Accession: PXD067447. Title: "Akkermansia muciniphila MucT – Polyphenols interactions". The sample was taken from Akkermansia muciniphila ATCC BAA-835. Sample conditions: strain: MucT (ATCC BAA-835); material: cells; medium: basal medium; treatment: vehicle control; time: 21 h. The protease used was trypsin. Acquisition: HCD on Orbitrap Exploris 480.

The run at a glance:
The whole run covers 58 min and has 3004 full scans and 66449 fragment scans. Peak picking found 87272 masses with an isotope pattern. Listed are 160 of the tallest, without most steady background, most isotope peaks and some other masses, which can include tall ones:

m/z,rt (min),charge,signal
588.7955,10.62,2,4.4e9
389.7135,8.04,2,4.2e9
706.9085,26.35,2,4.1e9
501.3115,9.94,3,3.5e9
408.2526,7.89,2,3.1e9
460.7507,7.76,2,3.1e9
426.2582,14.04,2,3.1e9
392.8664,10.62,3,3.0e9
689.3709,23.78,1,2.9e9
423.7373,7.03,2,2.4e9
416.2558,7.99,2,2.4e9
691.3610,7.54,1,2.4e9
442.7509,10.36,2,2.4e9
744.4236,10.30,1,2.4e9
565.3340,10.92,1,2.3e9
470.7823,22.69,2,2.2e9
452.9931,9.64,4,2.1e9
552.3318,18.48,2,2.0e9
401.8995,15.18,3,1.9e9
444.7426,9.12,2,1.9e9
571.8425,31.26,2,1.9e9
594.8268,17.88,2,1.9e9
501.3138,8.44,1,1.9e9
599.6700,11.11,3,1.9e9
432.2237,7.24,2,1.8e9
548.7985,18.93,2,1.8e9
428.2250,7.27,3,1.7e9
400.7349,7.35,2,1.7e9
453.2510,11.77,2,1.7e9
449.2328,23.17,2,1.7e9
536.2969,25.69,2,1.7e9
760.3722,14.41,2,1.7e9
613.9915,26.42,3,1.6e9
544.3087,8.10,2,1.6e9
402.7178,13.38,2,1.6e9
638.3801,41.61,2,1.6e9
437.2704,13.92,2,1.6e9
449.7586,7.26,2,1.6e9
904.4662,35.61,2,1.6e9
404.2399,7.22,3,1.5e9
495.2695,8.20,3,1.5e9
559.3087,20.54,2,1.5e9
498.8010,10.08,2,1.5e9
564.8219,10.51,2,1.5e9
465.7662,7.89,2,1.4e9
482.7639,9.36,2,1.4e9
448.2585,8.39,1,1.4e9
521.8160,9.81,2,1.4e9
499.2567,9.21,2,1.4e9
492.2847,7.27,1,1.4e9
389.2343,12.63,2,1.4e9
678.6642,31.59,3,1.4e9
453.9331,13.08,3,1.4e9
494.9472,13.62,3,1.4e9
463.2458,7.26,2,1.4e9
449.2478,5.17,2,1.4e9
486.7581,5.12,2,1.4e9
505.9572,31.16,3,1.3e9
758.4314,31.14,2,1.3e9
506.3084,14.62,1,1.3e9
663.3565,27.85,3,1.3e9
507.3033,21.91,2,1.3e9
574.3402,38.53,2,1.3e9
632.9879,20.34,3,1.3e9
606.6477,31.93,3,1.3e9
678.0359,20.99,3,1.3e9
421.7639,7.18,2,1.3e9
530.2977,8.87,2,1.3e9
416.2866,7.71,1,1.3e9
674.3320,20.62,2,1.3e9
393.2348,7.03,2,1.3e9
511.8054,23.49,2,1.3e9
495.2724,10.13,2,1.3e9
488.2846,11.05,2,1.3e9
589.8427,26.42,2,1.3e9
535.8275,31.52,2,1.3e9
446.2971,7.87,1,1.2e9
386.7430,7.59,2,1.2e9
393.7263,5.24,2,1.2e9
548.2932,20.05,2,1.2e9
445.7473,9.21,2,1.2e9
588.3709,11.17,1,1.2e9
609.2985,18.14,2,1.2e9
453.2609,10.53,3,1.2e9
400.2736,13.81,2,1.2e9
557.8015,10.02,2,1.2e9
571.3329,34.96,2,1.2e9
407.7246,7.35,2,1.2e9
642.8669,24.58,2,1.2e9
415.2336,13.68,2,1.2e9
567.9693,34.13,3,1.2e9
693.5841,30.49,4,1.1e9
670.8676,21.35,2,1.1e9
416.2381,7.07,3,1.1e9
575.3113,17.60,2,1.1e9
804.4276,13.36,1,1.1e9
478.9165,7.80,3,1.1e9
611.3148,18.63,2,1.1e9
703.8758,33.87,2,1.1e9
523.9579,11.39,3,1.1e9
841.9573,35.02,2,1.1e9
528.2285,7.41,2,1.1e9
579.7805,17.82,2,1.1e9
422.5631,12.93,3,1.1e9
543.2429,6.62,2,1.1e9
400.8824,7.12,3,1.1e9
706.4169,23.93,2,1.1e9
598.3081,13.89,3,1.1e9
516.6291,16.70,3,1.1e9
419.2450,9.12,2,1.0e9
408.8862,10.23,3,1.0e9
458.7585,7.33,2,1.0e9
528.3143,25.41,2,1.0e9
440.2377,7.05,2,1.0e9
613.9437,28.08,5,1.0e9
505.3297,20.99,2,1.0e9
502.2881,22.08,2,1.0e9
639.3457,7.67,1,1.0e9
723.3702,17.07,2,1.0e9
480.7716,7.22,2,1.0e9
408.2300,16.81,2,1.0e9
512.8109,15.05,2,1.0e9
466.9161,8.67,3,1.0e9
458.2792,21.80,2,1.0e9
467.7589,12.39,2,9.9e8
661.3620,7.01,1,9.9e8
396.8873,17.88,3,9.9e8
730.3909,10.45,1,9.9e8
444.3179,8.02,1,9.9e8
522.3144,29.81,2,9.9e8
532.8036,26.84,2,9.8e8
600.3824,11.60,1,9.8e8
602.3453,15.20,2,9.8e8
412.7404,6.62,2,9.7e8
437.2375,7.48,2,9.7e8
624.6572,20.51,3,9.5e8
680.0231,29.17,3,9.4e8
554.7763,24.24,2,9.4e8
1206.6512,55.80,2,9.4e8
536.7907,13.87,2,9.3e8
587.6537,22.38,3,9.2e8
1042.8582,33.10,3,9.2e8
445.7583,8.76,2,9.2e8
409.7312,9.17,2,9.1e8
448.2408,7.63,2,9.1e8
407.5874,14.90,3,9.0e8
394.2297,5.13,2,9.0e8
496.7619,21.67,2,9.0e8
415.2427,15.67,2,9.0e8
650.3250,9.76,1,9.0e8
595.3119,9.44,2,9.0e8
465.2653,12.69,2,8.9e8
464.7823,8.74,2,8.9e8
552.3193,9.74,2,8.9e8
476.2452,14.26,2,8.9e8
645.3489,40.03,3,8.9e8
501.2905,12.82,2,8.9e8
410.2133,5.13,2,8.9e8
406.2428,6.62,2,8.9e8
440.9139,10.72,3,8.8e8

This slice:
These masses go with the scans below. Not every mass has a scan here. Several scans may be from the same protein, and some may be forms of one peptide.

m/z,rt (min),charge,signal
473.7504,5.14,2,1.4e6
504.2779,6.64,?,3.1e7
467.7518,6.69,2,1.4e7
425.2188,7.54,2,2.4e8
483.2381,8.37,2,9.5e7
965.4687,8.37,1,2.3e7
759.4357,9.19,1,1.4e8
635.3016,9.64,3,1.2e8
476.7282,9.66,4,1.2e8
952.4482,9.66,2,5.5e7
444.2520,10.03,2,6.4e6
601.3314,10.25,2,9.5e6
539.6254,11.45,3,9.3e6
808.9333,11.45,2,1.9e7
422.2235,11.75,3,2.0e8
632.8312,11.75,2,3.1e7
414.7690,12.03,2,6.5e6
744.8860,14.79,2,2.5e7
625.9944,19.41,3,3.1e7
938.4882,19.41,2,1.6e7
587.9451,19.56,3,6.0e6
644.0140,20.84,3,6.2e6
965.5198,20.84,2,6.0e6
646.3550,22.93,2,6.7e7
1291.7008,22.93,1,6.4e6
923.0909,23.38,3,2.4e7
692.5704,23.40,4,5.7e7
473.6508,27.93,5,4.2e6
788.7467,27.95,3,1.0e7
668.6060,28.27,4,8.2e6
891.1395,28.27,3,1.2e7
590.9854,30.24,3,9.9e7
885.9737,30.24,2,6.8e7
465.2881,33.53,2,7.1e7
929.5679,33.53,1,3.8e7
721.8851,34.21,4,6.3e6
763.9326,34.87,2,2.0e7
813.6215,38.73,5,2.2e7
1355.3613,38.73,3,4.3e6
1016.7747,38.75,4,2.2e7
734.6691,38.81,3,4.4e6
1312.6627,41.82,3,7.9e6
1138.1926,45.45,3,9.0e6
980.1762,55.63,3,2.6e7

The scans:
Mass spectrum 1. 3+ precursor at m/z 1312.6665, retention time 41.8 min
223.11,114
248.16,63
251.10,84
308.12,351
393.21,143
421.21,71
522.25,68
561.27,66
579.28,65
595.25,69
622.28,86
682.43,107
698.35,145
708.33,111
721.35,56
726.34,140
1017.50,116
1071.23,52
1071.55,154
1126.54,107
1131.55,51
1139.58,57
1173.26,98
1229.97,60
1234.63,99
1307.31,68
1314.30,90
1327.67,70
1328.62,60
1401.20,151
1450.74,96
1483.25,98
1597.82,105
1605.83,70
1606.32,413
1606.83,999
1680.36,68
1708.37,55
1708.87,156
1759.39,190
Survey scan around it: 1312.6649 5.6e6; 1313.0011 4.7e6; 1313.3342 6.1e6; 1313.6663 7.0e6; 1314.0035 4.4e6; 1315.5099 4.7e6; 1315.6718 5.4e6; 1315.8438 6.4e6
Suggested sequence: SYGITGFPTLVFADAQGRPVHTVVGYANPAQVMQDTK [very likely, 90%]
Protein: Thioredoxin domain-containing protein (Amuc_1484, B2UL33)
Matched peaks: 223.11: a2, 248.16: y2, 251.10: b2, 308.12: b3, 393.21: a4, 421.21: b4, 522.25: b5, 561.27: b6-H2O, 579.28: b6, 622.28: y5, 698.35: a7, 708.33: b7-H2O, 721.35: y6, 726.34: b7, 1017.50: y9, 1131.55: y10, 1605.83: y30^2+

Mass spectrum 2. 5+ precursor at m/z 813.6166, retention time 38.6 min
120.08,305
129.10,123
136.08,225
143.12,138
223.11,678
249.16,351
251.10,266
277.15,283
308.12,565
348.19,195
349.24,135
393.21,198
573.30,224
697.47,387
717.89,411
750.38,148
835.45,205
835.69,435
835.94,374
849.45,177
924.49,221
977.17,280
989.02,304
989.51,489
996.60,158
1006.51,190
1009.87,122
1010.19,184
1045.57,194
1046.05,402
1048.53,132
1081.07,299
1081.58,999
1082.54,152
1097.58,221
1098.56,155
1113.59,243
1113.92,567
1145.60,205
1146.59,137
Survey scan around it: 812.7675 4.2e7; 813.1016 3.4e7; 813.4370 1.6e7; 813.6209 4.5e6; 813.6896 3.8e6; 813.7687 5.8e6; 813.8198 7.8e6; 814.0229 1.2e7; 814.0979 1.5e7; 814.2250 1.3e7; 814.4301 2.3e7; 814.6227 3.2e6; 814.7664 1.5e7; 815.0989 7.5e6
Suggested sequence: SYGITGFPTLVFADAQGRPVHTVVGYANPAQVMQDTKK [toss-up, 60%]
Protein: Thioredoxin domain-containing protein (Amuc_1484, B2UL33), if the peptide is right
Matched peaks: 120.08: immonium F, 129.10: y1-H2O, 136.08: immonium Y, 223.11: a2, 251.10: b2, 308.12: b3, 573.30: y10^2+, 750.38: y6, 849.45: y7, 1113.59: y31^3+, 1113.92: y31^3+ 13C, 1145.60: y10

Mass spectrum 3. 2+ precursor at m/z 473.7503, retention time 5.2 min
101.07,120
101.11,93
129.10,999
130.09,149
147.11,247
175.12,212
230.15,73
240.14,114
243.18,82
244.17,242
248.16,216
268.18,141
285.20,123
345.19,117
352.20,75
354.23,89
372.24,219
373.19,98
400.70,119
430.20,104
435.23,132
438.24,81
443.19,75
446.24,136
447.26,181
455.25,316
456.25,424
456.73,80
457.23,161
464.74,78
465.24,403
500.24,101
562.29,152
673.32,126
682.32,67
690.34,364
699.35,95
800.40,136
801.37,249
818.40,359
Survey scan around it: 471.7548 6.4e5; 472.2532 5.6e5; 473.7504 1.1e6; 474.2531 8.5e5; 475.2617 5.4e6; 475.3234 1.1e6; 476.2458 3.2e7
Suggested sequence: KQQDAQTK [near certain, 99%]
Protein: Thioredoxin domain-containing protein (Amuc_1484, B2UL33)
Matched peaks: 101.07: immonium Q, 101.11: a1, 129.10: y1-H2O, 130.09: y1-NH3, 147.11: y1, 230.15: y2-H2O, 240.14: b2-NH3, 248.16: y2, 400.70: b7^2+, 443.19: QQDA internal, 447.26: y4, 464.74: precursor-H2O^2+, 465.24: precursor-NH3^2+, 500.24: b4, 562.29: y5, 673.32: y6-NH3, 682.32: b6-NH3, 690.34: y6, 699.35: b6, 800.40: b7, 801.37: y7-NH3, 818.40: y7

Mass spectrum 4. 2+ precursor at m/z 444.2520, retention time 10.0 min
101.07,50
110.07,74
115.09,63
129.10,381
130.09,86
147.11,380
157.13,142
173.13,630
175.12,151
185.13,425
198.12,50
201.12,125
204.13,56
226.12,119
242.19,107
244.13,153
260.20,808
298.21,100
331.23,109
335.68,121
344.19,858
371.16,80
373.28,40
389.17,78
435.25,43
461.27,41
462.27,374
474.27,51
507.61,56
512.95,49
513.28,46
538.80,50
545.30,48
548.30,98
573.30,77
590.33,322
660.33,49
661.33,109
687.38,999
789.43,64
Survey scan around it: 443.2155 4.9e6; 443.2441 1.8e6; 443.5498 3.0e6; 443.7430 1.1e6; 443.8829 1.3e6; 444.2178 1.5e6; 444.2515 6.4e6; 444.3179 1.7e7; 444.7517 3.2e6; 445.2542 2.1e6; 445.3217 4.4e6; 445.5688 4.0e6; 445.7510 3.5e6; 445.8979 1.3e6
Suggested sequence: TVPQSSIR [near certain, 99%]
Protein: Thioredoxin domain-containing protein (Amuc_1484, B2UL33)
Matched peaks: 101.07: immonium Q, 173.13: a2, 175.12: y1, 198.12: PQ-CO internal, 201.12: b2, 226.12: PQ internal, 335.68: y6-NH3^2+, 344.19: y6^2+, 435.25: precursor-H2O^2+, 462.27: y4, 573.30: y5-NH3, 590.33: y5, 687.38: y6

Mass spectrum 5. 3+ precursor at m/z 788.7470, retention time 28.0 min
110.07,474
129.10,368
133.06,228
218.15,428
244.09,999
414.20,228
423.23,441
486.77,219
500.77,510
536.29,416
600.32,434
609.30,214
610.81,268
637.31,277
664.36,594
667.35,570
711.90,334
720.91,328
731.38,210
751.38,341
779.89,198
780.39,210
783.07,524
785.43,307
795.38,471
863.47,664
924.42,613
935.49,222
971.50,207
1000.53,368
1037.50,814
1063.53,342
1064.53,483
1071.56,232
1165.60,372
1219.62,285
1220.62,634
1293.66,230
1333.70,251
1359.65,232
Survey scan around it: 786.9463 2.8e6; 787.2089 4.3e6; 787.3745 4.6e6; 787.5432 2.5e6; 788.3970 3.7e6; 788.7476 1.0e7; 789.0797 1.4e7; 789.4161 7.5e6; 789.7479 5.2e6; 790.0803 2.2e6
Suggested sequence: LHRDDLLHAQKLEWADTFR [near certain, 99%]
Protein: Thioredoxin domain-containing protein (Amuc_1484, B2UL33)
Matched peaks: 110.07: immonium H, 423.23: y3, 500.77: b8^2+, 536.29: b9^2+, 600.32: b10^2+, 609.30: y5, 637.31: b5, 664.36: b11^2+, 711.90: b12-H2O^2+, 720.91: b12^2+, 751.38: y12^2+, 783.07: precursor-NH3^3+, 785.43: b13^2+, 795.38: y6, 863.47: b7, 924.42: y7, 971.50: b16^2+, 1000.53: b8, 1037.50: y8, 1071.56: b9, 1165.60: y9, 1293.66: y10

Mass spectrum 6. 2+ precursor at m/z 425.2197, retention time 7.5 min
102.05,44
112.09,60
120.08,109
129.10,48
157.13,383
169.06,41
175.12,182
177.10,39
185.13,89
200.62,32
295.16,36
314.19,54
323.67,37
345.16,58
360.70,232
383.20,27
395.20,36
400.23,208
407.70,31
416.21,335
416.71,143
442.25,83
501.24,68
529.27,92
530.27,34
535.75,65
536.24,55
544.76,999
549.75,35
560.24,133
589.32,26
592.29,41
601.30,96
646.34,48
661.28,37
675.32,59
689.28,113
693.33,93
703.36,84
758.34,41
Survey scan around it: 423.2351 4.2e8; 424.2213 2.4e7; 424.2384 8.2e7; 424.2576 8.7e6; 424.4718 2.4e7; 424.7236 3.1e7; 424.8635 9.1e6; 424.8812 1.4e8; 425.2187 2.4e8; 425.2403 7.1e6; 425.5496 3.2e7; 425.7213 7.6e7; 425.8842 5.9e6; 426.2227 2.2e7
Suggested sequence: none found

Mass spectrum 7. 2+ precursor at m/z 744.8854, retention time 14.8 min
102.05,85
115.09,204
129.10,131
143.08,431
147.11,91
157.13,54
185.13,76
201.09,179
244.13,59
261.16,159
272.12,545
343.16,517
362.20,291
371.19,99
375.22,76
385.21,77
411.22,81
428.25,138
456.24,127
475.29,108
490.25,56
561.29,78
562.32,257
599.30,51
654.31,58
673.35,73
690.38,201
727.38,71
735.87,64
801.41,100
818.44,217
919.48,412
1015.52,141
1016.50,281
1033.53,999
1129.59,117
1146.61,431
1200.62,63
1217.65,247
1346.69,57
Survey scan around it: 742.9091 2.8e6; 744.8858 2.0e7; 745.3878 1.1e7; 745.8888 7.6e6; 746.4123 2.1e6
Suggested sequence: AAEALNTQQSLTNK [near certain, 99%]
Protein: Thioredoxin domain-containing protein (Amuc_1484, B2UL33)
Matched peaks: 102.05: immonium E, 115.09: a2, 129.10: y1-H2O, 143.08: b2, 147.11: y1, 157.13: AL-CO internal, 185.13: AL internal, 201.09: AE internal, 244.13: a3, 261.16: y2, 272.12: b3, 343.16: b4, 362.20: y3, 385.21: AEAL internal, 428.25: a5, 456.24: b5, 475.29: y4, 562.32: y5, 654.31: b7-NH3, 673.35: y6-NH3, 690.38: y6, 735.87: precursor-H2O^2+, 801.41: y7-NH3, 818.44: y7, 919.48: y8, 1015.52: y9-H2O, 1016.50: y9-NH3, 1033.53: y9, 1129.59: y10-NH3, 1146.61: y10, 1200.62: y11-NH3, 1217.65: y11, 1346.69: y12

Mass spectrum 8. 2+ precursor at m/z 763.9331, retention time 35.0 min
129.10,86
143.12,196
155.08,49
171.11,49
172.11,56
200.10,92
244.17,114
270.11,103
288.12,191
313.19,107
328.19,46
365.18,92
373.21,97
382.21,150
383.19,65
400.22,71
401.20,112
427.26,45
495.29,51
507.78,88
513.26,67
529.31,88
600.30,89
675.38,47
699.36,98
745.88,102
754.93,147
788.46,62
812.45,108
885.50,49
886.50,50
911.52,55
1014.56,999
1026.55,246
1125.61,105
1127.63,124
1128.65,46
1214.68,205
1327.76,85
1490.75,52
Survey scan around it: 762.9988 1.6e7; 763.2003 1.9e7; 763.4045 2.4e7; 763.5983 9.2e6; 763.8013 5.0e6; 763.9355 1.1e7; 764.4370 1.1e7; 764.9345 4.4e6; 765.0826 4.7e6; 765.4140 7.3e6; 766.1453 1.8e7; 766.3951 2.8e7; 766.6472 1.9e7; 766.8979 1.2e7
Suggested sequence: QALSLPEIQTAISR [very likely, 90%]
Protein: Thioredoxin domain-containing protein (Amuc_1484, B2UL33)
Matched peaks: 172.11: a2, 200.10: b2, 313.19: b3, 373.21: TAIS internal, 382.21: b4-H2O, 383.19: b4-NH3, 400.22: b4, 495.29: b5-H2O, 507.78: y9^2+, 529.31: y5-H2O, 675.38: y6, 754.93: precursor-H2O^2+, 788.46: y7, 1014.56: y9, 1127.63: y10, 1214.68: y11, 1327.76: y12
Another precursor seems to contribute: ATDLVDVIVSGPDPK, charge 2, m/z 763.41; its peaks: 244.17: y2, 288.12: b3, 401.20: b4, 513.26: y5, 600.30: y6, 699.36: y7, 812.45: y8, 911.52: y9, 1026.55: y10, 1125.61: y11

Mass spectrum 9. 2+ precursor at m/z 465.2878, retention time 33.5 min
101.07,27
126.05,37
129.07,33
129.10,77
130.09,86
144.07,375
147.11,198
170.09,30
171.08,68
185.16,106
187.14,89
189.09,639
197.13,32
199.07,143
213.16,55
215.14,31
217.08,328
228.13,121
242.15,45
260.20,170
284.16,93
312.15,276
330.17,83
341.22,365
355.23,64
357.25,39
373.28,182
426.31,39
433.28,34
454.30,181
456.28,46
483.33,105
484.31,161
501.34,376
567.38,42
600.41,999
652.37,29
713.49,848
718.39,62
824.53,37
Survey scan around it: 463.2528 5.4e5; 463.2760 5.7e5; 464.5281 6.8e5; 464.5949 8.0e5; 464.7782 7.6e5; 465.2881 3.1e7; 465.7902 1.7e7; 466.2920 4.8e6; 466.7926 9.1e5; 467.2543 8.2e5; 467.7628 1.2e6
Suggested sequence: DTLVQLLK [near certain, 99%]
Protein: Thioredoxin domain-containing protein (Amuc_1484, B2UL33)
Matched peaks: 101.07: immonium Q, 129.10: y1-H2O, 130.09: y1-NH3, 147.11: y1, 185.16: LV-CO internal, 187.14: TL-CO internal, 189.09: a2, 197.13: TL-H2O internal, 199.07: b2-H2O, 213.16: LV internal, 215.14: TL internal, 217.08: b2, 228.13: VQ internal, 242.15: QL internal, 260.20: y2, 312.15: b3-H2O, 330.17: b3, 341.22: LVQ internal, 355.23: QLL internal, 357.25: y6^2+, 373.28: y3, 454.30: LVQL internal, 456.28: precursor-H2O^2+, 483.33: y4-H2O, 484.31: y4-NH3, 501.34: y4, 600.41: y5, 652.37: b6-H2O, 713.49: y6

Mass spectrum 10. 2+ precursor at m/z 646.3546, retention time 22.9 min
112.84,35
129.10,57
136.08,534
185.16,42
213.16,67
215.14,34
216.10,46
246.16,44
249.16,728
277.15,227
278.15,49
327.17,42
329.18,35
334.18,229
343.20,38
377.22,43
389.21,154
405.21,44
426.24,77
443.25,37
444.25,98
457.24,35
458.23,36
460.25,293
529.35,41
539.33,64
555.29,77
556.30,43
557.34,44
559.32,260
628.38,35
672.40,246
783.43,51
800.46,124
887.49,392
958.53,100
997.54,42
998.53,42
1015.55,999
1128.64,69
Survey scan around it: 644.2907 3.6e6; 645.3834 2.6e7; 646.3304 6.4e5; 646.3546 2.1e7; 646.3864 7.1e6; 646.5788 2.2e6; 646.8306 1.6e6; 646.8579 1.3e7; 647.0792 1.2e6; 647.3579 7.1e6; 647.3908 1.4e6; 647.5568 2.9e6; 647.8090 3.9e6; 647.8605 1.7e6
Suggested sequence: YLGASQLVAGGGAK [near certain, 99%]
Protein: Pseudouridine synthase (Amuc_0242, B2UMD6)
Matched peaks: 129.10: y1-H2O, 136.08: immonium Y, 185.16: LV-CO internal, 213.16: LV internal, 216.10: SQ internal, 249.16: a2, 277.15: b2, 329.18: SQL internal, 334.18: b3, 377.22: a4, 389.21: y5, 405.21: b4, 444.25: y10^2+, 460.25: y6, 556.30: y13-NH3^2+, 559.32: y7, 672.40: y8, 783.43: y9-NH3, 800.46: y9, 887.49: y10, 958.53: y11, 997.54: y12-H2O, 998.53: y12-NH3, 1015.55: y12, 1128.64: y13

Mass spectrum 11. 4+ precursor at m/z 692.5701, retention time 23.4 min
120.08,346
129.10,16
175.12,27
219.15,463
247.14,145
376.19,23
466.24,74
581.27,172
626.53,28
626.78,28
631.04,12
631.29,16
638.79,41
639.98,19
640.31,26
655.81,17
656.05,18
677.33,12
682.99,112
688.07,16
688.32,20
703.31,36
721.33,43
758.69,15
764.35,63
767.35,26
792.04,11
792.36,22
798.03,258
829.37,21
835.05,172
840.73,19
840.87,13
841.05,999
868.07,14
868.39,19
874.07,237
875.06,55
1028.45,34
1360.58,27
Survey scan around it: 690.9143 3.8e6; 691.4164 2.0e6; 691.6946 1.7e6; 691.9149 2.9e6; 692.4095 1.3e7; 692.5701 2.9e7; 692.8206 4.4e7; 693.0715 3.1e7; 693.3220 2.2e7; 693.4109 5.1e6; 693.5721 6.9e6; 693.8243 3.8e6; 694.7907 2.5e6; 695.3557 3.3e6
Suggested sequence: FVETEDEREVKEDGYFRGDSGFR [near certain, 99%]
Protein: Pseudouridine synthase (Amuc_0242, B2UMD6)
Matched peaks: 120.08: immonium F, 175.12: y1, 219.15: a2, 247.14: b2, 376.19: b3, 466.24: y4, 581.27: y5, 638.79: y11^2+, 639.98: y16^3+, 640.31: y16^3+ 13C, 655.81: y22^4+, 656.05: y22^4+ 13C, 682.99: y17^3+, 688.07: precursor-H2O^4+, 688.32: precursor-NH3^4+, 703.31: y12^2+, 721.33: y18^3+, 764.35: y19^3+, 767.35: y13^2+, 798.03: y20^3+, 841.05: y21^3+, 874.07: y22^3+

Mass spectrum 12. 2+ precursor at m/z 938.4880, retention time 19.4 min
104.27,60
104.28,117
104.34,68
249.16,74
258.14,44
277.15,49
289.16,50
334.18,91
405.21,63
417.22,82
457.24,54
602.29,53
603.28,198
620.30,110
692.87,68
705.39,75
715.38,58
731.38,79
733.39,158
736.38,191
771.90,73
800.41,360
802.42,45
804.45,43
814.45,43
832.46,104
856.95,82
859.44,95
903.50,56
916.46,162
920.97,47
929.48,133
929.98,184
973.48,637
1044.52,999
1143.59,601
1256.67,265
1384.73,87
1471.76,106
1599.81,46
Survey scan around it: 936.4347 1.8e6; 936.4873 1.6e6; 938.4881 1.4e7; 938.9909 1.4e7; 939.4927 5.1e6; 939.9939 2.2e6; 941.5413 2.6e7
Compared with scan 10, this peptide measures about 584.27 Da heavier. The peaks in common include scan 10's b2, b3 and b4. Moved by the same mass: that scan's y5 to 973.48 (y11 here), y6 to 1044.52 (y12 here), y7 to 1143.59 (y13 here), y8 to 1256.67 (y14 here), y9 to 1384.73 (y15 here).
Suggested sequence: YLGASQLVAGGGAKGEQGGR [near certain, 99%]
Protein: Pseudouridine synthase (Amuc_0242, B2UMD6)
Matched peaks: 249.16: a2, 277.15: b2, 289.16: y3, 334.18: b3, 405.21: b4, 417.22: y4, 602.29: b6-H2O, 603.28: y6, 620.30: b6, 692.87: y15^2+, 705.39: a7, 715.38: b7-H2O, 731.38: y7, 733.39: b7, 736.38: y16^2+, 771.90: y17^2+, 800.41: y18^2+, 802.42: y8, 814.45: b8-H2O, 832.46: b8, 856.95: y19^2+, 859.44: y9, 903.50: b9, 916.46: y10, 929.48: precursor-H2O^2+, 929.98: precursor-NH3^2+, 973.48: y11, 1044.52: y12, 1143.59: y13, 1256.67: y14, 1384.73: y15, 1471.76: y16, 1599.81: y18

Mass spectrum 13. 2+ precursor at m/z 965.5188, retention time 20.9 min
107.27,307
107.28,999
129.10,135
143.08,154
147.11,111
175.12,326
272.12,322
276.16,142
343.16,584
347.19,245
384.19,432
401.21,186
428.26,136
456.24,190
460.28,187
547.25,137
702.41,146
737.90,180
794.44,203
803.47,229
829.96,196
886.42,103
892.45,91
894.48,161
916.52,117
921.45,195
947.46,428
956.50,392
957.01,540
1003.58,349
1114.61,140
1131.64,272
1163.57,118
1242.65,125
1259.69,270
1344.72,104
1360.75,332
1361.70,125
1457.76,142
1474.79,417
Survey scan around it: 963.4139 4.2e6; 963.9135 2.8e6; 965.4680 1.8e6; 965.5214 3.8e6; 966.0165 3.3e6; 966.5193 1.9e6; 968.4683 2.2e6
Relative to scan 7, this peptide measures about 441.27 Da heavier. Shared peaks include scan 7's b2, b3, b4, b5 and y1. Moved by the same mass: that scan's y2 to 702.41 (y6 here), y3 to 803.47 (y7 here), y5 to 1003.58 (y9 here), y6 to 1131.64 (y10 here), y7 to 1259.69 (y11 here).
Suggested sequence: AAEALNTQQSLTNKLAEK [near certain, 99%]
Protein: Thioredoxin domain-containing protein (Amuc_1484, B2UL33)
Matched peaks: 129.10: y1-H2O, 143.08: b2, 147.11: y1, 272.12: b3, 276.16: y2, 343.16: b4, 347.19: y3, 456.24: b5, 460.28: y4, 702.41: y6, 737.90: y13^2+, 794.44: y14^2+, 803.47: y7, 829.96: y15^2+, 892.45: b17^2+, 894.48: y16^2+, 956.50: precursor-H2O^2+, 957.01: precursor-NH3^2+, 1003.58: y9, 1114.61: y10-NH3, 1131.64: y10, 1242.65: y11-NH3, 1259.69: y11, 1360.75: y12, 1457.76: y13-NH3, 1474.79: y13

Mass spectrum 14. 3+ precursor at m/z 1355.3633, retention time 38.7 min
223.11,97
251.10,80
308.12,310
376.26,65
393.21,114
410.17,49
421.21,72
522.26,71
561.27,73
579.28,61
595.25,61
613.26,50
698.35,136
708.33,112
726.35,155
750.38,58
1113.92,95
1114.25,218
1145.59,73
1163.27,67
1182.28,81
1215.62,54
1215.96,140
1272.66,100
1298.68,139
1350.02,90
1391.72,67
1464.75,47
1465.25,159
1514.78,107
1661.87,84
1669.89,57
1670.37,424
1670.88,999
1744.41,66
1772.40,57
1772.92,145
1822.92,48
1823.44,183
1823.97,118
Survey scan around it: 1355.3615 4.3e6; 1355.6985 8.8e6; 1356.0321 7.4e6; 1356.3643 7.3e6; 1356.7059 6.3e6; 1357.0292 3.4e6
Against scan 1, this peptide measures about 128.09 Da heavier. Shared peaks include that scan's b2, b3, b4, b5, b6 and b7. Moved by the same mass: that scan's y2 to 376.26 (y3 here), y5 to 750.38 (y6 here), y9 to 1145.59 (y10 here).
Suggested sequence: SYGITGFPTLVFADAQGRPVHTVVGYANPAQVMQDTKK [very likely, 90%]
Protein: Thioredoxin domain-containing protein (Amuc_1484, B2UL33)
Matched peaks: 223.11: a2, 251.10: b2, 308.12: b3, 376.26: y3, 393.21: a4, 421.21: b4, 522.26: b5, 561.27: b6-H2O, 579.28: b6, 698.35: a7, 708.33: b7-H2O, 726.35: b7, 750.38: y6, 1145.59: y10, 1464.75: y27^2+

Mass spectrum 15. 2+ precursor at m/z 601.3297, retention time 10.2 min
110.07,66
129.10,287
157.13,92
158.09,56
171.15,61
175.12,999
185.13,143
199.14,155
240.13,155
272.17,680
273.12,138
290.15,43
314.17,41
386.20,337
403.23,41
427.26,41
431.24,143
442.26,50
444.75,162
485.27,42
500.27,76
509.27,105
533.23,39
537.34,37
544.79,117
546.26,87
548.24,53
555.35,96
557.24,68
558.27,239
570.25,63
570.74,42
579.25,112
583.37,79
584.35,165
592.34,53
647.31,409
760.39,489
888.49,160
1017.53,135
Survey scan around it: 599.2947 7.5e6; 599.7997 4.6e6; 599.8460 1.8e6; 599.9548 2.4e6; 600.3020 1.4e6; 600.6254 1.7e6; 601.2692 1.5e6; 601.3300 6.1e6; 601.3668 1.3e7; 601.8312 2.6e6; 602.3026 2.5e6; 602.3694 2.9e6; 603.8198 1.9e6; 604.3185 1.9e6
Suggested sequence: LAEKLTDQQR [near certain, 99%]
Protein: Thioredoxin domain-containing protein (Amuc_1484, B2UL33)
Matched peaks: 157.13: a2, 158.09: y1-NH3, 175.12: y1, 185.13: b2, 314.17: b3, 431.24: y3, 442.26: b4, 444.75: y7^2+, 500.27: y8-H2O^2+, 509.27: y8^2+, 537.34: b5-H2O, 544.79: y9^2+, 546.26: y4, 555.35: b5, 647.31: y5, 760.39: y6, 888.49: y7, 1017.53: y8

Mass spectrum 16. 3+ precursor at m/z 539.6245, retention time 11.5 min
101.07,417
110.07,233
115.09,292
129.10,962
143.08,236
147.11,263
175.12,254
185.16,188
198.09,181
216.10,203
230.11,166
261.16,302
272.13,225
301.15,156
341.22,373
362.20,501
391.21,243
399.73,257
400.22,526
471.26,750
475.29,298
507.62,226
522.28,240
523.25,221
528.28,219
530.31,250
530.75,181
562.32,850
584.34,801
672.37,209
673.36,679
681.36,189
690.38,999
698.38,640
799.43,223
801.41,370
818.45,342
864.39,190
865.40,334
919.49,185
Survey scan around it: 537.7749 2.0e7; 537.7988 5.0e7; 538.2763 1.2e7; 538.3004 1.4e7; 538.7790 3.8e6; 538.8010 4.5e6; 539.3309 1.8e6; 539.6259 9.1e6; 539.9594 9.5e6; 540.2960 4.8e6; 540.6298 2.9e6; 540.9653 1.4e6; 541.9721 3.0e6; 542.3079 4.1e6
Compared with scan 7, the neutral mass is about 128.10 Da heavier. The peaks in common include scan 7's y1, y2, y3, y4, y5, y6 and y8. Moved by the same mass: scan 7's b3 to 400.22 (b4 here), b4 to 471.26 (b5 here), b5 to 584.34 (b6 here).
Suggested sequence: KAAEALNTQQSLTNK [near certain, 99%]
Protein: Thioredoxin domain-containing protein (Amuc_1484, B2UL33)
Matched peaks: 101.07: immonium Q, 115.09: AA-CO internal, 129.10: y1-H2O, 143.08: AA internal, 147.11: y1, 198.09: NT-H2O internal, 216.10: NT internal, 230.11: TQ internal, 261.16: y2, 272.13: AAE internal, 362.20: y3, 391.21: b8-H2O^2+, 400.22: b4, 471.26: b5, 475.29: y4, 528.28: b10^2+, 562.32: y5, 584.34: b6, 672.37: y6-H2O, 673.36: y6-NH3, 681.36: b7-NH3, 690.38: y6, 698.38: b7, 799.43: b8, 801.41: y7-NH3, 919.49: y8

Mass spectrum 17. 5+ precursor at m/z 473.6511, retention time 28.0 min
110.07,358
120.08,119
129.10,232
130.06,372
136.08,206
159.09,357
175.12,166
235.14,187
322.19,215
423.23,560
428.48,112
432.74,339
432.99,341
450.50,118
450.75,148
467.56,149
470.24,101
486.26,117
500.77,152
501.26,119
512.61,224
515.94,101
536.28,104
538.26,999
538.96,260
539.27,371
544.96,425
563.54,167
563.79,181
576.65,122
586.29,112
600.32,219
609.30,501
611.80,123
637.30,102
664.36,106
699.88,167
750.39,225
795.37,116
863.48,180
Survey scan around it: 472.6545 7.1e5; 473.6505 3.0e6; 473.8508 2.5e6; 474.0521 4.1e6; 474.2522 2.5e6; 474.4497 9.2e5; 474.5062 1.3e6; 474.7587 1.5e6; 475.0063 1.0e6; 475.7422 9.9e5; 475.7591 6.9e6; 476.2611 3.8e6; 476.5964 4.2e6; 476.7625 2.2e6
The same neutral mass as scan 5, in a different charge state and at about the same time. The peaks in common include that scan's b7, b8^2+, b9^2+, b10^2+, b11^2+, y3, y5 and y6.
Suggested sequence: LHRDDLLHAQKLEWADTFR [near certain, 99%]
Protein: Thioredoxin domain-containing protein (Amuc_1484, B2UL33)
Matched peaks: 110.07: immonium H, 120.08: immonium F, 159.09: immonium W, 175.12: y1, 322.19: y2, 423.23: y3, 470.24: precursor-NH3^5+, 500.77: b8^2+, 536.28: b9^2+, 538.26: y4, 538.96: y13^3+, 576.65: y14^3+, 600.32: b10^2+, 609.30: y5, 637.30: b5, 664.36: b11^2+, 750.39: b6, 795.37: y6, 863.48: b7

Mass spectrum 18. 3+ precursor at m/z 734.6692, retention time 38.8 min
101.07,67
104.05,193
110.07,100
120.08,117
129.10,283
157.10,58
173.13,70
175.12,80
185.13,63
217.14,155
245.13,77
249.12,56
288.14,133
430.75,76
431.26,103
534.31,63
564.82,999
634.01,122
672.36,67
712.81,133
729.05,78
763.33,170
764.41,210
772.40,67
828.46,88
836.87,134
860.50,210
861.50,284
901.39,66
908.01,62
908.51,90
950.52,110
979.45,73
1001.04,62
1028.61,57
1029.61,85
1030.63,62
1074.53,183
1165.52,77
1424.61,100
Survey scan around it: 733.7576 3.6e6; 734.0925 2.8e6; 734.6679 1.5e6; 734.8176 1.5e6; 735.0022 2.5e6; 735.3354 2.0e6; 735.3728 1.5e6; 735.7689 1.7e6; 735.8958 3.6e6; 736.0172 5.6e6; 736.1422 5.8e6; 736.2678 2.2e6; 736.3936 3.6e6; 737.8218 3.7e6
Suggested sequence: unidentified

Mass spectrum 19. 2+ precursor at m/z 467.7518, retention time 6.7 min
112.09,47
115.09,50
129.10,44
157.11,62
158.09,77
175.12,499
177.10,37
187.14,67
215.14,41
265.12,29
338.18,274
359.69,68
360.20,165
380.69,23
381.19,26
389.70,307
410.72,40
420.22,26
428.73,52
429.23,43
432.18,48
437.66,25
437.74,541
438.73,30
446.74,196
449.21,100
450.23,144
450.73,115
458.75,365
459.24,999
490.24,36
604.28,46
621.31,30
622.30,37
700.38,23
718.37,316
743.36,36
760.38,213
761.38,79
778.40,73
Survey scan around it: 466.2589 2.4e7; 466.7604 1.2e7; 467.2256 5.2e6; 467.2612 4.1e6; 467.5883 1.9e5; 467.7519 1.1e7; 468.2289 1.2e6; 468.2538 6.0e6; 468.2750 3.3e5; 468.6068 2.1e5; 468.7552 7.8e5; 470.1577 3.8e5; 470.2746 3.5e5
Suggested sequence: GFRENRR [long shot, 30%]
Protein: Pseudouridine synthase (Amuc_0242, B2UMD6), if the peptide is right
Matched peaks: 112.09: immonium R-NH3, 157.11: y1-H2O, 158.09: y1-NH3, 175.12: y1, 177.10: a2, 380.69: b6^2+, 458.75: precursor-H2O^2+, 459.24: precursor-NH3^2+, 490.24: b4, 604.28: b5, 743.36: b6-NH3, 760.38: b6

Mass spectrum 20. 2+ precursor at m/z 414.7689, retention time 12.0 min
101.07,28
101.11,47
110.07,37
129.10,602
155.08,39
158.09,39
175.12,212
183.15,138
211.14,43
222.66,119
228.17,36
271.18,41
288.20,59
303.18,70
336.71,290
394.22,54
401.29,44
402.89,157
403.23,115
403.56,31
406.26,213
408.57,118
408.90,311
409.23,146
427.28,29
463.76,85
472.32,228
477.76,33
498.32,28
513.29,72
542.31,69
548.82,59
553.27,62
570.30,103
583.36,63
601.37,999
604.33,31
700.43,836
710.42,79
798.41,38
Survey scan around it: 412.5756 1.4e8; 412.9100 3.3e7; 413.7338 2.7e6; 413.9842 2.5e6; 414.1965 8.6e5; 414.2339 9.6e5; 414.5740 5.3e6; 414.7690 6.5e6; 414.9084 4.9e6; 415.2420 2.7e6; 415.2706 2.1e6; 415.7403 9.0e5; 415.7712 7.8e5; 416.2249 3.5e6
Suggested sequence: KVEALIR [near certain, 99%]
Protein: Probable nicotinate-nucleotide adenylyltransferase (nadD, B2UNB7)
Matched peaks: 101.11: a1, 158.09: y1-NH3, 175.12: y1, 211.14: b2-NH3, 228.17: b2, 271.18: y2-NH3, 288.20: y2, 401.29: y3, 406.26: precursor-NH3^2+, 472.32: y4, 583.36: y5-H2O, 601.37: y5, 700.43: y6

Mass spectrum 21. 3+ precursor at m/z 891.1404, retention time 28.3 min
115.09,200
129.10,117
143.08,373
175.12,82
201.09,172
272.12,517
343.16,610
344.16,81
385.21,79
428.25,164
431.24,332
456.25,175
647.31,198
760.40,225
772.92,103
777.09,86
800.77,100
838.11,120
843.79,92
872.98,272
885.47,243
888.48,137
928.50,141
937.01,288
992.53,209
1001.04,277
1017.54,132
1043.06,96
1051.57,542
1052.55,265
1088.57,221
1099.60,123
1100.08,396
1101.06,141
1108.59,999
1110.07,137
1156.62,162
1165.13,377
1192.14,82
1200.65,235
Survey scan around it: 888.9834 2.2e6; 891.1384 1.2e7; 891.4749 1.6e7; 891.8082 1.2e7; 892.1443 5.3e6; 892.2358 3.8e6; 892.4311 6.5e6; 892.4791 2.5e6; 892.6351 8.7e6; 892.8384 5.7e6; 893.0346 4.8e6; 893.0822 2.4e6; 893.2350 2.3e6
Relative to scan 13, this peptide measures about 741.38 Da heavier. Shared peaks include that scan's b2, b3, b4 and b5. Shifted by that mass, divided by the ion's charge: scan 13's y2 to 1017.54 (y8 here), y3 to 1088.57 (y9 here), y13^2+ to 1108.59 (y19^2+ here), y14^2+ to 1165.13 (y20^2+ here), y15^2+ to 1200.65 (y21^2+ here).
Suggested sequence: AAEALNTQQSLTNKLAEKLTDQQR [near certain, 99%]
Protein: Thioredoxin domain-containing protein (Amuc_1484, B2UL33)
Matched peaks: 115.09: a2, 143.08: b2, 175.12: y1, 201.09: AE internal, 272.12: b3, 343.16: b4, 385.21: AEAL internal, 428.25: a5, 431.24: y3, 456.25: b5, 647.31: y5, 760.40: y6, 772.92: y13^2+, 800.77: y21^3+, 843.79: y22^3+, 872.98: y15^2+, 885.47: precursor-NH3^3+, 928.50: y16-NH3^2+, 937.01: y16^2+, 992.53: y17-NH3^2+, 1001.04: y17^2+, 1017.54: y8, 1043.06: y18-NH3^2+, 1051.57: y18^2+, 1088.57: y9, 1100.08: y19-NH3^2+, 1108.59: y19^2+, 1156.62: y20-NH3^2+, 1165.13: y20^2+, 1192.14: y21-NH3^2+, 1200.65: y21^2+

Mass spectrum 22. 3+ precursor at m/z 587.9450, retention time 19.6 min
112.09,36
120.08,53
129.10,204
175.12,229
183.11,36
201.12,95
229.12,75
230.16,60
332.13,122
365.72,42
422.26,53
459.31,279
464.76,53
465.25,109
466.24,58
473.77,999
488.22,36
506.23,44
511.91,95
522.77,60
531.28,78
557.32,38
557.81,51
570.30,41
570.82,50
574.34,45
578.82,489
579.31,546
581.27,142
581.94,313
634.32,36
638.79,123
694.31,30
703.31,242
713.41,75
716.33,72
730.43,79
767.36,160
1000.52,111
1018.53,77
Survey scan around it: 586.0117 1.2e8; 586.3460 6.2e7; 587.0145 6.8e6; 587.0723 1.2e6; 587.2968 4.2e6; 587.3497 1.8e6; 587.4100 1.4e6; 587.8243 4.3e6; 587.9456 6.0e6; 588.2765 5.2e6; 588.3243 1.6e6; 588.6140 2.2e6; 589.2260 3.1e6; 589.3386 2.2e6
Relative to scan 11, this peptide measures about 1005.44 Da lighter. Shared peaks include that scan's y1, y4, y11^2+, y12^2+ and y13^2+.
Suggested sequence: EVKEDGYFRGDSGFR [very likely, 90%]
Protein: Pseudouridine synthase (Amuc_0242, B2UMD6)
Matched peaks: 112.09: immonium R-NH3, 120.08: immonium F, 175.12: y1, 201.12: a2, 229.12: b2, 466.24: y4, 511.91: y13^3+, 581.94: precursor-H2O^3+, 638.79: y11^2+, 694.31: y12-H2O^2+, 703.31: y12^2+, 767.36: y13^2+

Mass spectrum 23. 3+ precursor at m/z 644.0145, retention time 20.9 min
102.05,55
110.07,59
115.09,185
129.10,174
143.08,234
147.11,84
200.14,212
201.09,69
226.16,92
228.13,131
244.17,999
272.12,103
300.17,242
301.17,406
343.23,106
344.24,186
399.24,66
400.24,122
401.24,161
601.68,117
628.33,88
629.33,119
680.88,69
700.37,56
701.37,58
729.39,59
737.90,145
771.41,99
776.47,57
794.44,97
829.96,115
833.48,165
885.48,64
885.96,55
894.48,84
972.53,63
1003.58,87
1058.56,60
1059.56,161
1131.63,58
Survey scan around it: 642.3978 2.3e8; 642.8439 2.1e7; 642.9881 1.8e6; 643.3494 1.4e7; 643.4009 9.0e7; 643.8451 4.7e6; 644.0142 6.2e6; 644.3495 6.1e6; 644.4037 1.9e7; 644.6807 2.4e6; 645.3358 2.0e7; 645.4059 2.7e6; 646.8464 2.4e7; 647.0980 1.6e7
Same neutral mass as scan 13, at another charge and at about the same time. Shared peaks include that scan's b3, y1, y9, y10, y13^2+, y14^2+, y15^2+ and y16^2+.
Suggested sequence: AAEALNTQQSLTNKLAEK [very likely, 90%]
Protein: Thioredoxin domain-containing protein (Amuc_1484, B2UL33)
Matched peaks: 102.05: immonium E, 115.09: a2, 129.10: y1-H2O, 143.08: b2, 147.11: y1, 272.12: b3, 680.88: y12^2+, 729.39: y13-NH3^2+, 737.90: y13^2+, 794.44: y14^2+, 829.96: y15^2+, 885.96: y16-NH3^2+, 894.48: y16^2+, 1003.58: y9, 1131.63: y10

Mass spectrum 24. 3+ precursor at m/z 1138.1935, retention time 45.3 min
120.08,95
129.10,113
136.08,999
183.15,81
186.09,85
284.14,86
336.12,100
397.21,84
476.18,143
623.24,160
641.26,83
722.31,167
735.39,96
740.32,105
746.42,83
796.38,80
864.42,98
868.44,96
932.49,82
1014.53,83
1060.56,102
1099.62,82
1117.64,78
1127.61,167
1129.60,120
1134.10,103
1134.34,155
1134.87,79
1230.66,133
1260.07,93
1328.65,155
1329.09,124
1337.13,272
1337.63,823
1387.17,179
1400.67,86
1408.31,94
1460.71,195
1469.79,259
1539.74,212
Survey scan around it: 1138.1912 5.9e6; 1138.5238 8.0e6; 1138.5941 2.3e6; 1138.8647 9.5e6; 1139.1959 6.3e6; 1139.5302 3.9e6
Suggested sequence: no reliable match

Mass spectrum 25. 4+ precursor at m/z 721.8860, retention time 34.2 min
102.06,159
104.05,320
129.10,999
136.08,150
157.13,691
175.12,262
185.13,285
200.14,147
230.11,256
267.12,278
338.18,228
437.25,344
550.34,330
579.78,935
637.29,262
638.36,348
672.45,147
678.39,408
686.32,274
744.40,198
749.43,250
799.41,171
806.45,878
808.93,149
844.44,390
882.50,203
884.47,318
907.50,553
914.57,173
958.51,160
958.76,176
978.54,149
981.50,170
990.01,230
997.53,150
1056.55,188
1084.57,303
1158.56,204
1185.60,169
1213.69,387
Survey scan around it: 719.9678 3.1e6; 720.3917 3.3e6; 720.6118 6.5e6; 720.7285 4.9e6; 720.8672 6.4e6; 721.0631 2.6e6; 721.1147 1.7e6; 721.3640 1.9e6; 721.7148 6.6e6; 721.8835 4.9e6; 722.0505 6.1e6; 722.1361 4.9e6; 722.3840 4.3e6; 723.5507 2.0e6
Suggested sequence: KKNIHILADQNPDEALSIMDSYLKK [very likely, 90%]
Protein: Thioredoxin domain-containing protein (Amuc_1484, B2UL33)
Matched peaks: 102.06: immonium E, 104.05: immonium M, 129.10: b2^2+, 136.08: immonium Y, 638.36: b11^2+, 744.40: b13^2+, 808.93: b14^2+, 844.44: b15^2+, 884.47: y7, 997.53: y8, 1084.57: y9
Another precursor seems to contribute: AIDTLKLEGDEATGAQIVYR, charge 3, m/z 721.71; its peaks: 175.12: y1, 185.13: b2, 338.18: y2, 437.25: y3, 550.34: y4, 678.39: y5, 749.43: y6, 806.45: y7, 907.50: y8, 978.54: y9, 1056.55: b10, 1185.60: b11

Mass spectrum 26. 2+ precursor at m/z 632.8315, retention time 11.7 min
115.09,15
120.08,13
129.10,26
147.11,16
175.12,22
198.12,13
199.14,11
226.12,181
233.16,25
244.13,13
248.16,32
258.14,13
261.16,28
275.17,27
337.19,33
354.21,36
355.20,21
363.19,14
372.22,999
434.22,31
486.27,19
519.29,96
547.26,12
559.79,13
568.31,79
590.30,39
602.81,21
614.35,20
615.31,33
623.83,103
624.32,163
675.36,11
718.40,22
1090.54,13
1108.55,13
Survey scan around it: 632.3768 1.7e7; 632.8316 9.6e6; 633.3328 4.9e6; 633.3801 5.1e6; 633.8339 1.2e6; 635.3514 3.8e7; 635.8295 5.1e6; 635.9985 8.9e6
Suggested sequence: EGGFRKPGFGGR [very likely, 90%]
Protein: Pseudouridine synthase (Amuc_0242, B2UMD6)
Matched peaks: 120.08: immonium F, 175.12: y1, 547.26: b5, 559.79: y11-NH3^2+, 568.31: y11^2+, 590.30: y6, 623.83: precursor-H2O^2+, 624.32: precursor-NH3^2+, 675.36: b6, 718.40: y7, 1090.54: b11

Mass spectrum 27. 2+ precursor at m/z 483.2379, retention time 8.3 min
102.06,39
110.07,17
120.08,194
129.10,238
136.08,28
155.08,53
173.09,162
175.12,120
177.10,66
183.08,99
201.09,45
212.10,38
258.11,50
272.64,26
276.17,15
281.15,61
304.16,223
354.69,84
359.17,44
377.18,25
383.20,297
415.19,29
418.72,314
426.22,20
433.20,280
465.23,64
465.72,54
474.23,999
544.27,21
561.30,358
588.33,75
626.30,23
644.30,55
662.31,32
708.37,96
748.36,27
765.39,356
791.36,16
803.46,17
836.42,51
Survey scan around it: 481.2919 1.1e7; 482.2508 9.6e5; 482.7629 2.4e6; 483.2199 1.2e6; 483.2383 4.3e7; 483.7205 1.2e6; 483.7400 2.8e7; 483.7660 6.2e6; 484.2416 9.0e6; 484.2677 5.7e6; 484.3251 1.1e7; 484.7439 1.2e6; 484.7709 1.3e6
Suggested sequence: EAGFKEER [near certain, 99%]
Protein: Pseudouridine synthase (Amuc_0242, B2UMD6)
Matched peaks: 102.06: a1, 120.08: immonium F, 173.09: a2, 175.12: y1, 183.08: b2-H2O, 201.09: b2, 258.11: b3, 272.64: y4-NH3^2+, 276.17: FK internal, 281.15: y4^2+, 304.16: y2, 354.69: y5^2+, 383.20: y6^2+, 415.19: y3-H2O, 418.72: y7^2+, 433.20: y3, 474.23: precursor-H2O^2+, 544.27: y4-NH3, 561.30: y4, 644.30: b6-H2O, 662.31: b6, 708.37: y5, 748.36: y6-NH3, 765.39: y6, 791.36: b7, 836.42: y7

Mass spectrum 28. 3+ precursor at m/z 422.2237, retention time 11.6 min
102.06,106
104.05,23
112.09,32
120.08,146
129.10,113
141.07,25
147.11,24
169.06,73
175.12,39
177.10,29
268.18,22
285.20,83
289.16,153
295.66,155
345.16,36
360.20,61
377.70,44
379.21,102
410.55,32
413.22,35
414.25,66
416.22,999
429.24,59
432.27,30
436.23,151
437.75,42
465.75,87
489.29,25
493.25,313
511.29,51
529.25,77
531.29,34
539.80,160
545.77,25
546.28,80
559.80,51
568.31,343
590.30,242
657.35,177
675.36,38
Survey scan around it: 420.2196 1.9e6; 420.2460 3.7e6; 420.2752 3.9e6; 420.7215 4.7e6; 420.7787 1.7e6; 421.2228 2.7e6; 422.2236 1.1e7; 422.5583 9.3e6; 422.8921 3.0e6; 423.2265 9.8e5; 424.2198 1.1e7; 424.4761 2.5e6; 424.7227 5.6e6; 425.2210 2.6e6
The same neutral mass as scan 26, at another charge and at about the same time. Recurring here: that scan's b6, y1, y6 and y11^2+.
Suggested sequence: EGGFRKPGFGGR [near certain, 99%]
Protein: Pseudouridine synthase (Amuc_0242, B2UMD6)
Matched peaks: 102.06: a1, 112.09: immonium R-NH3, 120.08: immonium F, 169.06: b2-H2O, 175.12: y1, 285.20: RK internal, 289.16: y3, 295.66: y6^2+, 360.20: y10^3+, 377.70: b7-H2O^2+, 379.21: y11^3+, 416.22: precursor-H2O^3+, 429.24: y8-NH3^2+, 432.27: FRK internal, 436.23: y4, 437.75: y8^2+, 489.29: GFRK internal, 493.25: y5, 511.29: y9^2+, 529.25: b5-H2O, 531.29: y10-NH3^2+, 539.80: y10^2+, 545.77: b11^2+, 559.80: y11-NH3^2+, 568.31: y11^2+, 590.30: y6, 657.35: b6-H2O, 675.36: b6

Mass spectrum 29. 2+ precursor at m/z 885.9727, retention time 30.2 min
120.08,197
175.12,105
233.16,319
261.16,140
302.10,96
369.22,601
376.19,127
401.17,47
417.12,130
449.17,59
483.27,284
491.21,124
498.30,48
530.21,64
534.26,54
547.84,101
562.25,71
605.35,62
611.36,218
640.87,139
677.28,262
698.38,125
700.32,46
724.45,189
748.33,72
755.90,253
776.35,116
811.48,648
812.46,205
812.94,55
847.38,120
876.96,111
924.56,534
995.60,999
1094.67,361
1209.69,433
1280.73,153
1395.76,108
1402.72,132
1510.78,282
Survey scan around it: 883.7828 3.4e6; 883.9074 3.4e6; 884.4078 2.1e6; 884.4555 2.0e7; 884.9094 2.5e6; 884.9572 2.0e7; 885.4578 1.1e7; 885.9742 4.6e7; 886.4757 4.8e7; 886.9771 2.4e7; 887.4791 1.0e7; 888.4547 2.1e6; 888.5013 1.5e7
Suggested sequence: FLDDADVALSLKNPPR [near certain, 99%]
Protein: Pseudouridine synthase (Amuc_0242, B2UMD6)
Matched peaks: 120.08: immonium F, 175.12: y1, 233.16: a2, 261.16: b2, 302.10: DDA internal, 369.22: y3, 376.19: b3, 401.17: DADV internal, 417.12: DDAD internal, 483.27: y4, 491.21: b4, 498.30: y9^2+, 534.26: a5, 547.84: y10^2+, 562.25: b5, 605.35: y11^2+, 611.36: y5, 640.87: y12^2+, 677.28: b6, 698.38: y13^2+, 724.45: y6, 755.90: y14^2+, 776.35: b7, 811.48: y7, 847.38: b8, 876.96: precursor-H2O^2+, 924.56: y8, 995.60: y9, 1094.67: y10, 1209.69: y11, 1280.73: y12, 1395.76: y13, 1402.72: b13, 1510.78: y14

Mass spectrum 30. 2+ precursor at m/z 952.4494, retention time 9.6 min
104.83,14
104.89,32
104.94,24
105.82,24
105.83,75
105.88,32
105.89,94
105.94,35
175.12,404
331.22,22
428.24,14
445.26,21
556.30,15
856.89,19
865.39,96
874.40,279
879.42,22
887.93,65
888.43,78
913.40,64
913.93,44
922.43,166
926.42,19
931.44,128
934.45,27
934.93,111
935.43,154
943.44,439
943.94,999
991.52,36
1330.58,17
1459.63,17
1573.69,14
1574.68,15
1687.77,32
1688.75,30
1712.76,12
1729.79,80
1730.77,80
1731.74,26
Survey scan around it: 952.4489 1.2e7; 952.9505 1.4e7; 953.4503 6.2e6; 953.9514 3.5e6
Suggested sequence: EGGFQHQEGGFRENRR [very likely, 90%]
Protein: Pseudouridine synthase (Amuc_0242, B2UMD6)
Matched peaks: 175.12: y1, 331.22: y2, 428.24: y3-NH3, 445.26: y3, 556.30: y4-H2O, 856.89: b15-NH3^2+, 865.39: b15^2+, 879.42: y15-NH3^2+, 887.93: y15^2+, 888.43: y15^2+ 13C, 943.44: precursor-H2O^2+, 943.94: precursor-NH3^2+, 991.52: y8, 1330.58: b12, 1459.63: b13, 1573.69: b14, 1712.76: b15-NH3, 1729.79: b15

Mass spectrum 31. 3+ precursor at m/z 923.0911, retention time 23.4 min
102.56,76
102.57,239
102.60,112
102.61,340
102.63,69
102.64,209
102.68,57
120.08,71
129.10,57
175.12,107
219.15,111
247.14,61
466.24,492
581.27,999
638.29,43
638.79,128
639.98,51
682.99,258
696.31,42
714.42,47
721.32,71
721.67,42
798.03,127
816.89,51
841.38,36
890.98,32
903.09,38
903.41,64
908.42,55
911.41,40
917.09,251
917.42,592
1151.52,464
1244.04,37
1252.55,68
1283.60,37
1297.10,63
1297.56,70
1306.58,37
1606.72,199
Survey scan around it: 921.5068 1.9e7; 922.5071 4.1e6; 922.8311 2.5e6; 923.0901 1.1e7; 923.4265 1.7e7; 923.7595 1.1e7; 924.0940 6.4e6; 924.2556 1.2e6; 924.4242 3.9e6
The same neutral mass as scan 11, in a different charge state and at about the same time. Shared peaks include scan 11's b2, y1, y4, y11^2+ and y20^3+.
Suggested sequence: FVETEDEREVKEDGYFRGDSGFR [very likely, 90%]
Protein: Pseudouridine synthase (Amuc_0242, B2UMD6)
Matched peaks: 120.08: immonium F, 175.12: y1, 219.15: a2, 247.14: b2, 466.24: y4, 638.29: y6, 638.79: y11^2+, 798.03: y20^3+, 816.89: y14^2+, 917.09: precursor-H2O^3+, 917.42: precursor-NH3^3+, 1151.52: b19^2+, 1252.55: y21-NH3^2+, 1606.72: b13

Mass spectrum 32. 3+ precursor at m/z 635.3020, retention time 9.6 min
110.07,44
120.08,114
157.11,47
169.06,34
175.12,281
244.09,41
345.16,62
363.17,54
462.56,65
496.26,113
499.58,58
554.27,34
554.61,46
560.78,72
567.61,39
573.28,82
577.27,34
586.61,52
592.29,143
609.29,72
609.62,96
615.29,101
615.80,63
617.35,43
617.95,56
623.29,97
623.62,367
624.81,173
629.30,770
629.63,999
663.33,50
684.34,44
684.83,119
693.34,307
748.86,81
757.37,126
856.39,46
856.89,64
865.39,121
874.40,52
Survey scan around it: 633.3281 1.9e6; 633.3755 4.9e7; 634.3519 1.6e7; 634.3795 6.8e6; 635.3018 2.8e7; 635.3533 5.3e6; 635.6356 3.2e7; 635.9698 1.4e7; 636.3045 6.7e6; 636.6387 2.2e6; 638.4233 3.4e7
Suggested sequence: EGGFQHQEGGFRENRR [very likely, 90%]
Protein: Pseudouridine synthase (Amuc_0242, B2UMD6)
Matched peaks: 110.07: immonium H, 120.08: immonium F, 157.11: y1-H2O, 169.06: b2-H2O, 175.12: y1, 244.09: b3, 496.26: y8^2+, 554.27: y13^3+, 554.61: y13^3+ 13C, 560.78: y9^2+, 573.28: y14^3+, 592.29: y15^3+, 615.80: y10-H2O^2+, 624.81: y10^2+, 629.30: precursor-H2O^3+, 629.63: precursor-NH3^3+, 684.34: y11-H2O^2+, 684.83: y11-NH3^2+, 693.34: y11^2+, 748.86: y12-NH3^2+, 757.37: y12^2+, 856.39: b15-H2O^2+, 856.89: b15-NH3^2+, 865.39: b15^2+

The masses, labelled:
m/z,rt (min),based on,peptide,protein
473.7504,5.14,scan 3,KQQDAQTK,Thioredoxin domain-containing protein (B2UL33)
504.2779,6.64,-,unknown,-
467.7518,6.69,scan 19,GFRENRR (only a guess),"Pseudouridine synthase (B2UMD6), if the peptide is right"
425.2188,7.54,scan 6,unknown,-
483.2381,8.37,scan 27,EAGFKEER,Pseudouridine synthase (B2UMD6)
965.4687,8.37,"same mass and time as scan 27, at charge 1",EAGFKEER,Pseudouridine synthase (B2UMD6)
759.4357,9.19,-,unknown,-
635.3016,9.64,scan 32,EGGFQHQEGGFRENRR,Pseudouridine synthase (B2UMD6)
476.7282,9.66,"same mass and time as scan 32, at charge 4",EGGFQHQEGGFRENRR,Pseudouridine synthase (B2UMD6)
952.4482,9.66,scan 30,EGGFQHQEGGFRENRR,Pseudouridine synthase (B2UMD6)
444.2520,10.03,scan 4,TVPQSSIR,Thioredoxin domain-containing protein (B2UL33)
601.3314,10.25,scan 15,LAEKLTDQQR,Thioredoxin domain-containing protein (B2UL33)
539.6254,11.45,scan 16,KAAEALNTQQSLTNK,Thioredoxin domain-containing protein (B2UL33)
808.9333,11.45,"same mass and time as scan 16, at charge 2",KAAEALNTQQSLTNK,Thioredoxin domain-containing protein (B2UL33)
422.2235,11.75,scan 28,EGGFRKPGFGGR,Pseudouridine synthase (B2UMD6)
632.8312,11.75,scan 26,EGGFRKPGFGGR,Pseudouridine synthase (B2UMD6)
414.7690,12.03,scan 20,KVEALIR,nadD
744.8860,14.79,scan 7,AAEALNTQQSLTNK,Thioredoxin domain-containing protein (B2UL33)
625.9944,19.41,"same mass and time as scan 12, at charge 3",YLGASQLVAGGGAKGEQGGR,Pseudouridine synthase (B2UMD6)
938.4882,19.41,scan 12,YLGASQLVAGGGAKGEQGGR,Pseudouridine synthase (B2UMD6)
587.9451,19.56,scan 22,EVKEDGYFRGDSGFR,Pseudouridine synthase (B2UMD6)
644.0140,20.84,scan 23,AAEALNTQQSLTNKLAEK,Thioredoxin domain-containing protein (B2UL33)
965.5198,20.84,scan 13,AAEALNTQQSLTNKLAEK,Thioredoxin domain-containing protein (B2UL33)
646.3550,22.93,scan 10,YLGASQLVAGGGAK,Pseudouridine synthase (B2UMD6)
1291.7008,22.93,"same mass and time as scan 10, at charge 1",YLGASQLVAGGGAK,Pseudouridine synthase (B2UMD6)
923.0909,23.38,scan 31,FVETEDEREVKEDGYFRGDSGFR,Pseudouridine synthase (B2UMD6)
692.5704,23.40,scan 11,FVETEDEREVKEDGYFRGDSGFR,Pseudouridine synthase (B2UMD6)
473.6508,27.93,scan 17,LHRDDLLHAQKLEWADTFR,Thioredoxin domain-containing protein (B2UL33)
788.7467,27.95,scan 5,LHRDDLLHAQKLEWADTFR,Thioredoxin domain-containing protein (B2UL33)
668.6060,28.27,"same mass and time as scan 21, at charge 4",AAEALNTQQSLTNKLAEKLTDQQR,Thioredoxin domain-containing protein (B2UL33)
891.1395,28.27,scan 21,AAEALNTQQSLTNKLAEKLTDQQR,Thioredoxin domain-containing protein (B2UL33)
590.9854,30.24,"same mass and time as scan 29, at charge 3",FLDDADVALSLKNPPR,Pseudouridine synthase (B2UMD6)
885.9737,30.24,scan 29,FLDDADVALSLKNPPR,Pseudouridine synthase (B2UMD6)
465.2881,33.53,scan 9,DTLVQLLK,Thioredoxin domain-containing protein (B2UL33)
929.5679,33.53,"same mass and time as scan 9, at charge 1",DTLVQLLK,Thioredoxin domain-containing protein (B2UL33)
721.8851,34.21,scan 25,KKNIHILADQNPDEALSIMDSYLKK,Thioredoxin domain-containing protein (B2UL33)
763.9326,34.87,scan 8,QALSLPEIQTAISR,Thioredoxin domain-containing protein (B2UL33)
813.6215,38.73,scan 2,SYGITGFPTLVFADAQGRPVHTVVGYANPAQVMQDTKK (uncertain),"Thioredoxin domain-containing protein (B2UL33), if the peptide is right"
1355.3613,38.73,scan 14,SYGITGFPTLVFADAQGRPVHTVVGYANPAQVMQDTKK,Thioredoxin domain-containing protein (B2UL33)
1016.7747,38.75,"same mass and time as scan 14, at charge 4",SYGITGFPTLVFADAQGRPVHTVVGYANPAQVMQDTKK,Thioredoxin domain-containing protein (B2UL33)
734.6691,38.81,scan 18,unknown,-
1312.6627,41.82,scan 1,SYGITGFPTLVFADAQGRPVHTVVGYANPAQVMQDTK,Thioredoxin domain-containing protein (B2UL33)
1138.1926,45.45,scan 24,unknown,-
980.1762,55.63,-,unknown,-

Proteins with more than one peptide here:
- Scans 1, 3, 4, 5, 7, 8, 9, 13, 14, 15, 16, 17, 21, 23 and 25: 13 peptides of Thioredoxin domain-containing protein (Amuc_1484, B2UL33). These scans cover residues 60-73, 86-93, 102-163, 165-180 and 205-248 of its 339 residues. Scan 2 may belong here too.
- Scans 10, 11, 12, 22, 26, 27, 28, 29, 30, 31 and 32: 8 peptides of Pseudouridine synthase (Amuc_0242, B2UMD6). These scans cover residues 230-245, 249-268, 299-321, 348-355, 373-388 and 444-455 of its 467 residues. Scan 19 may belong here too.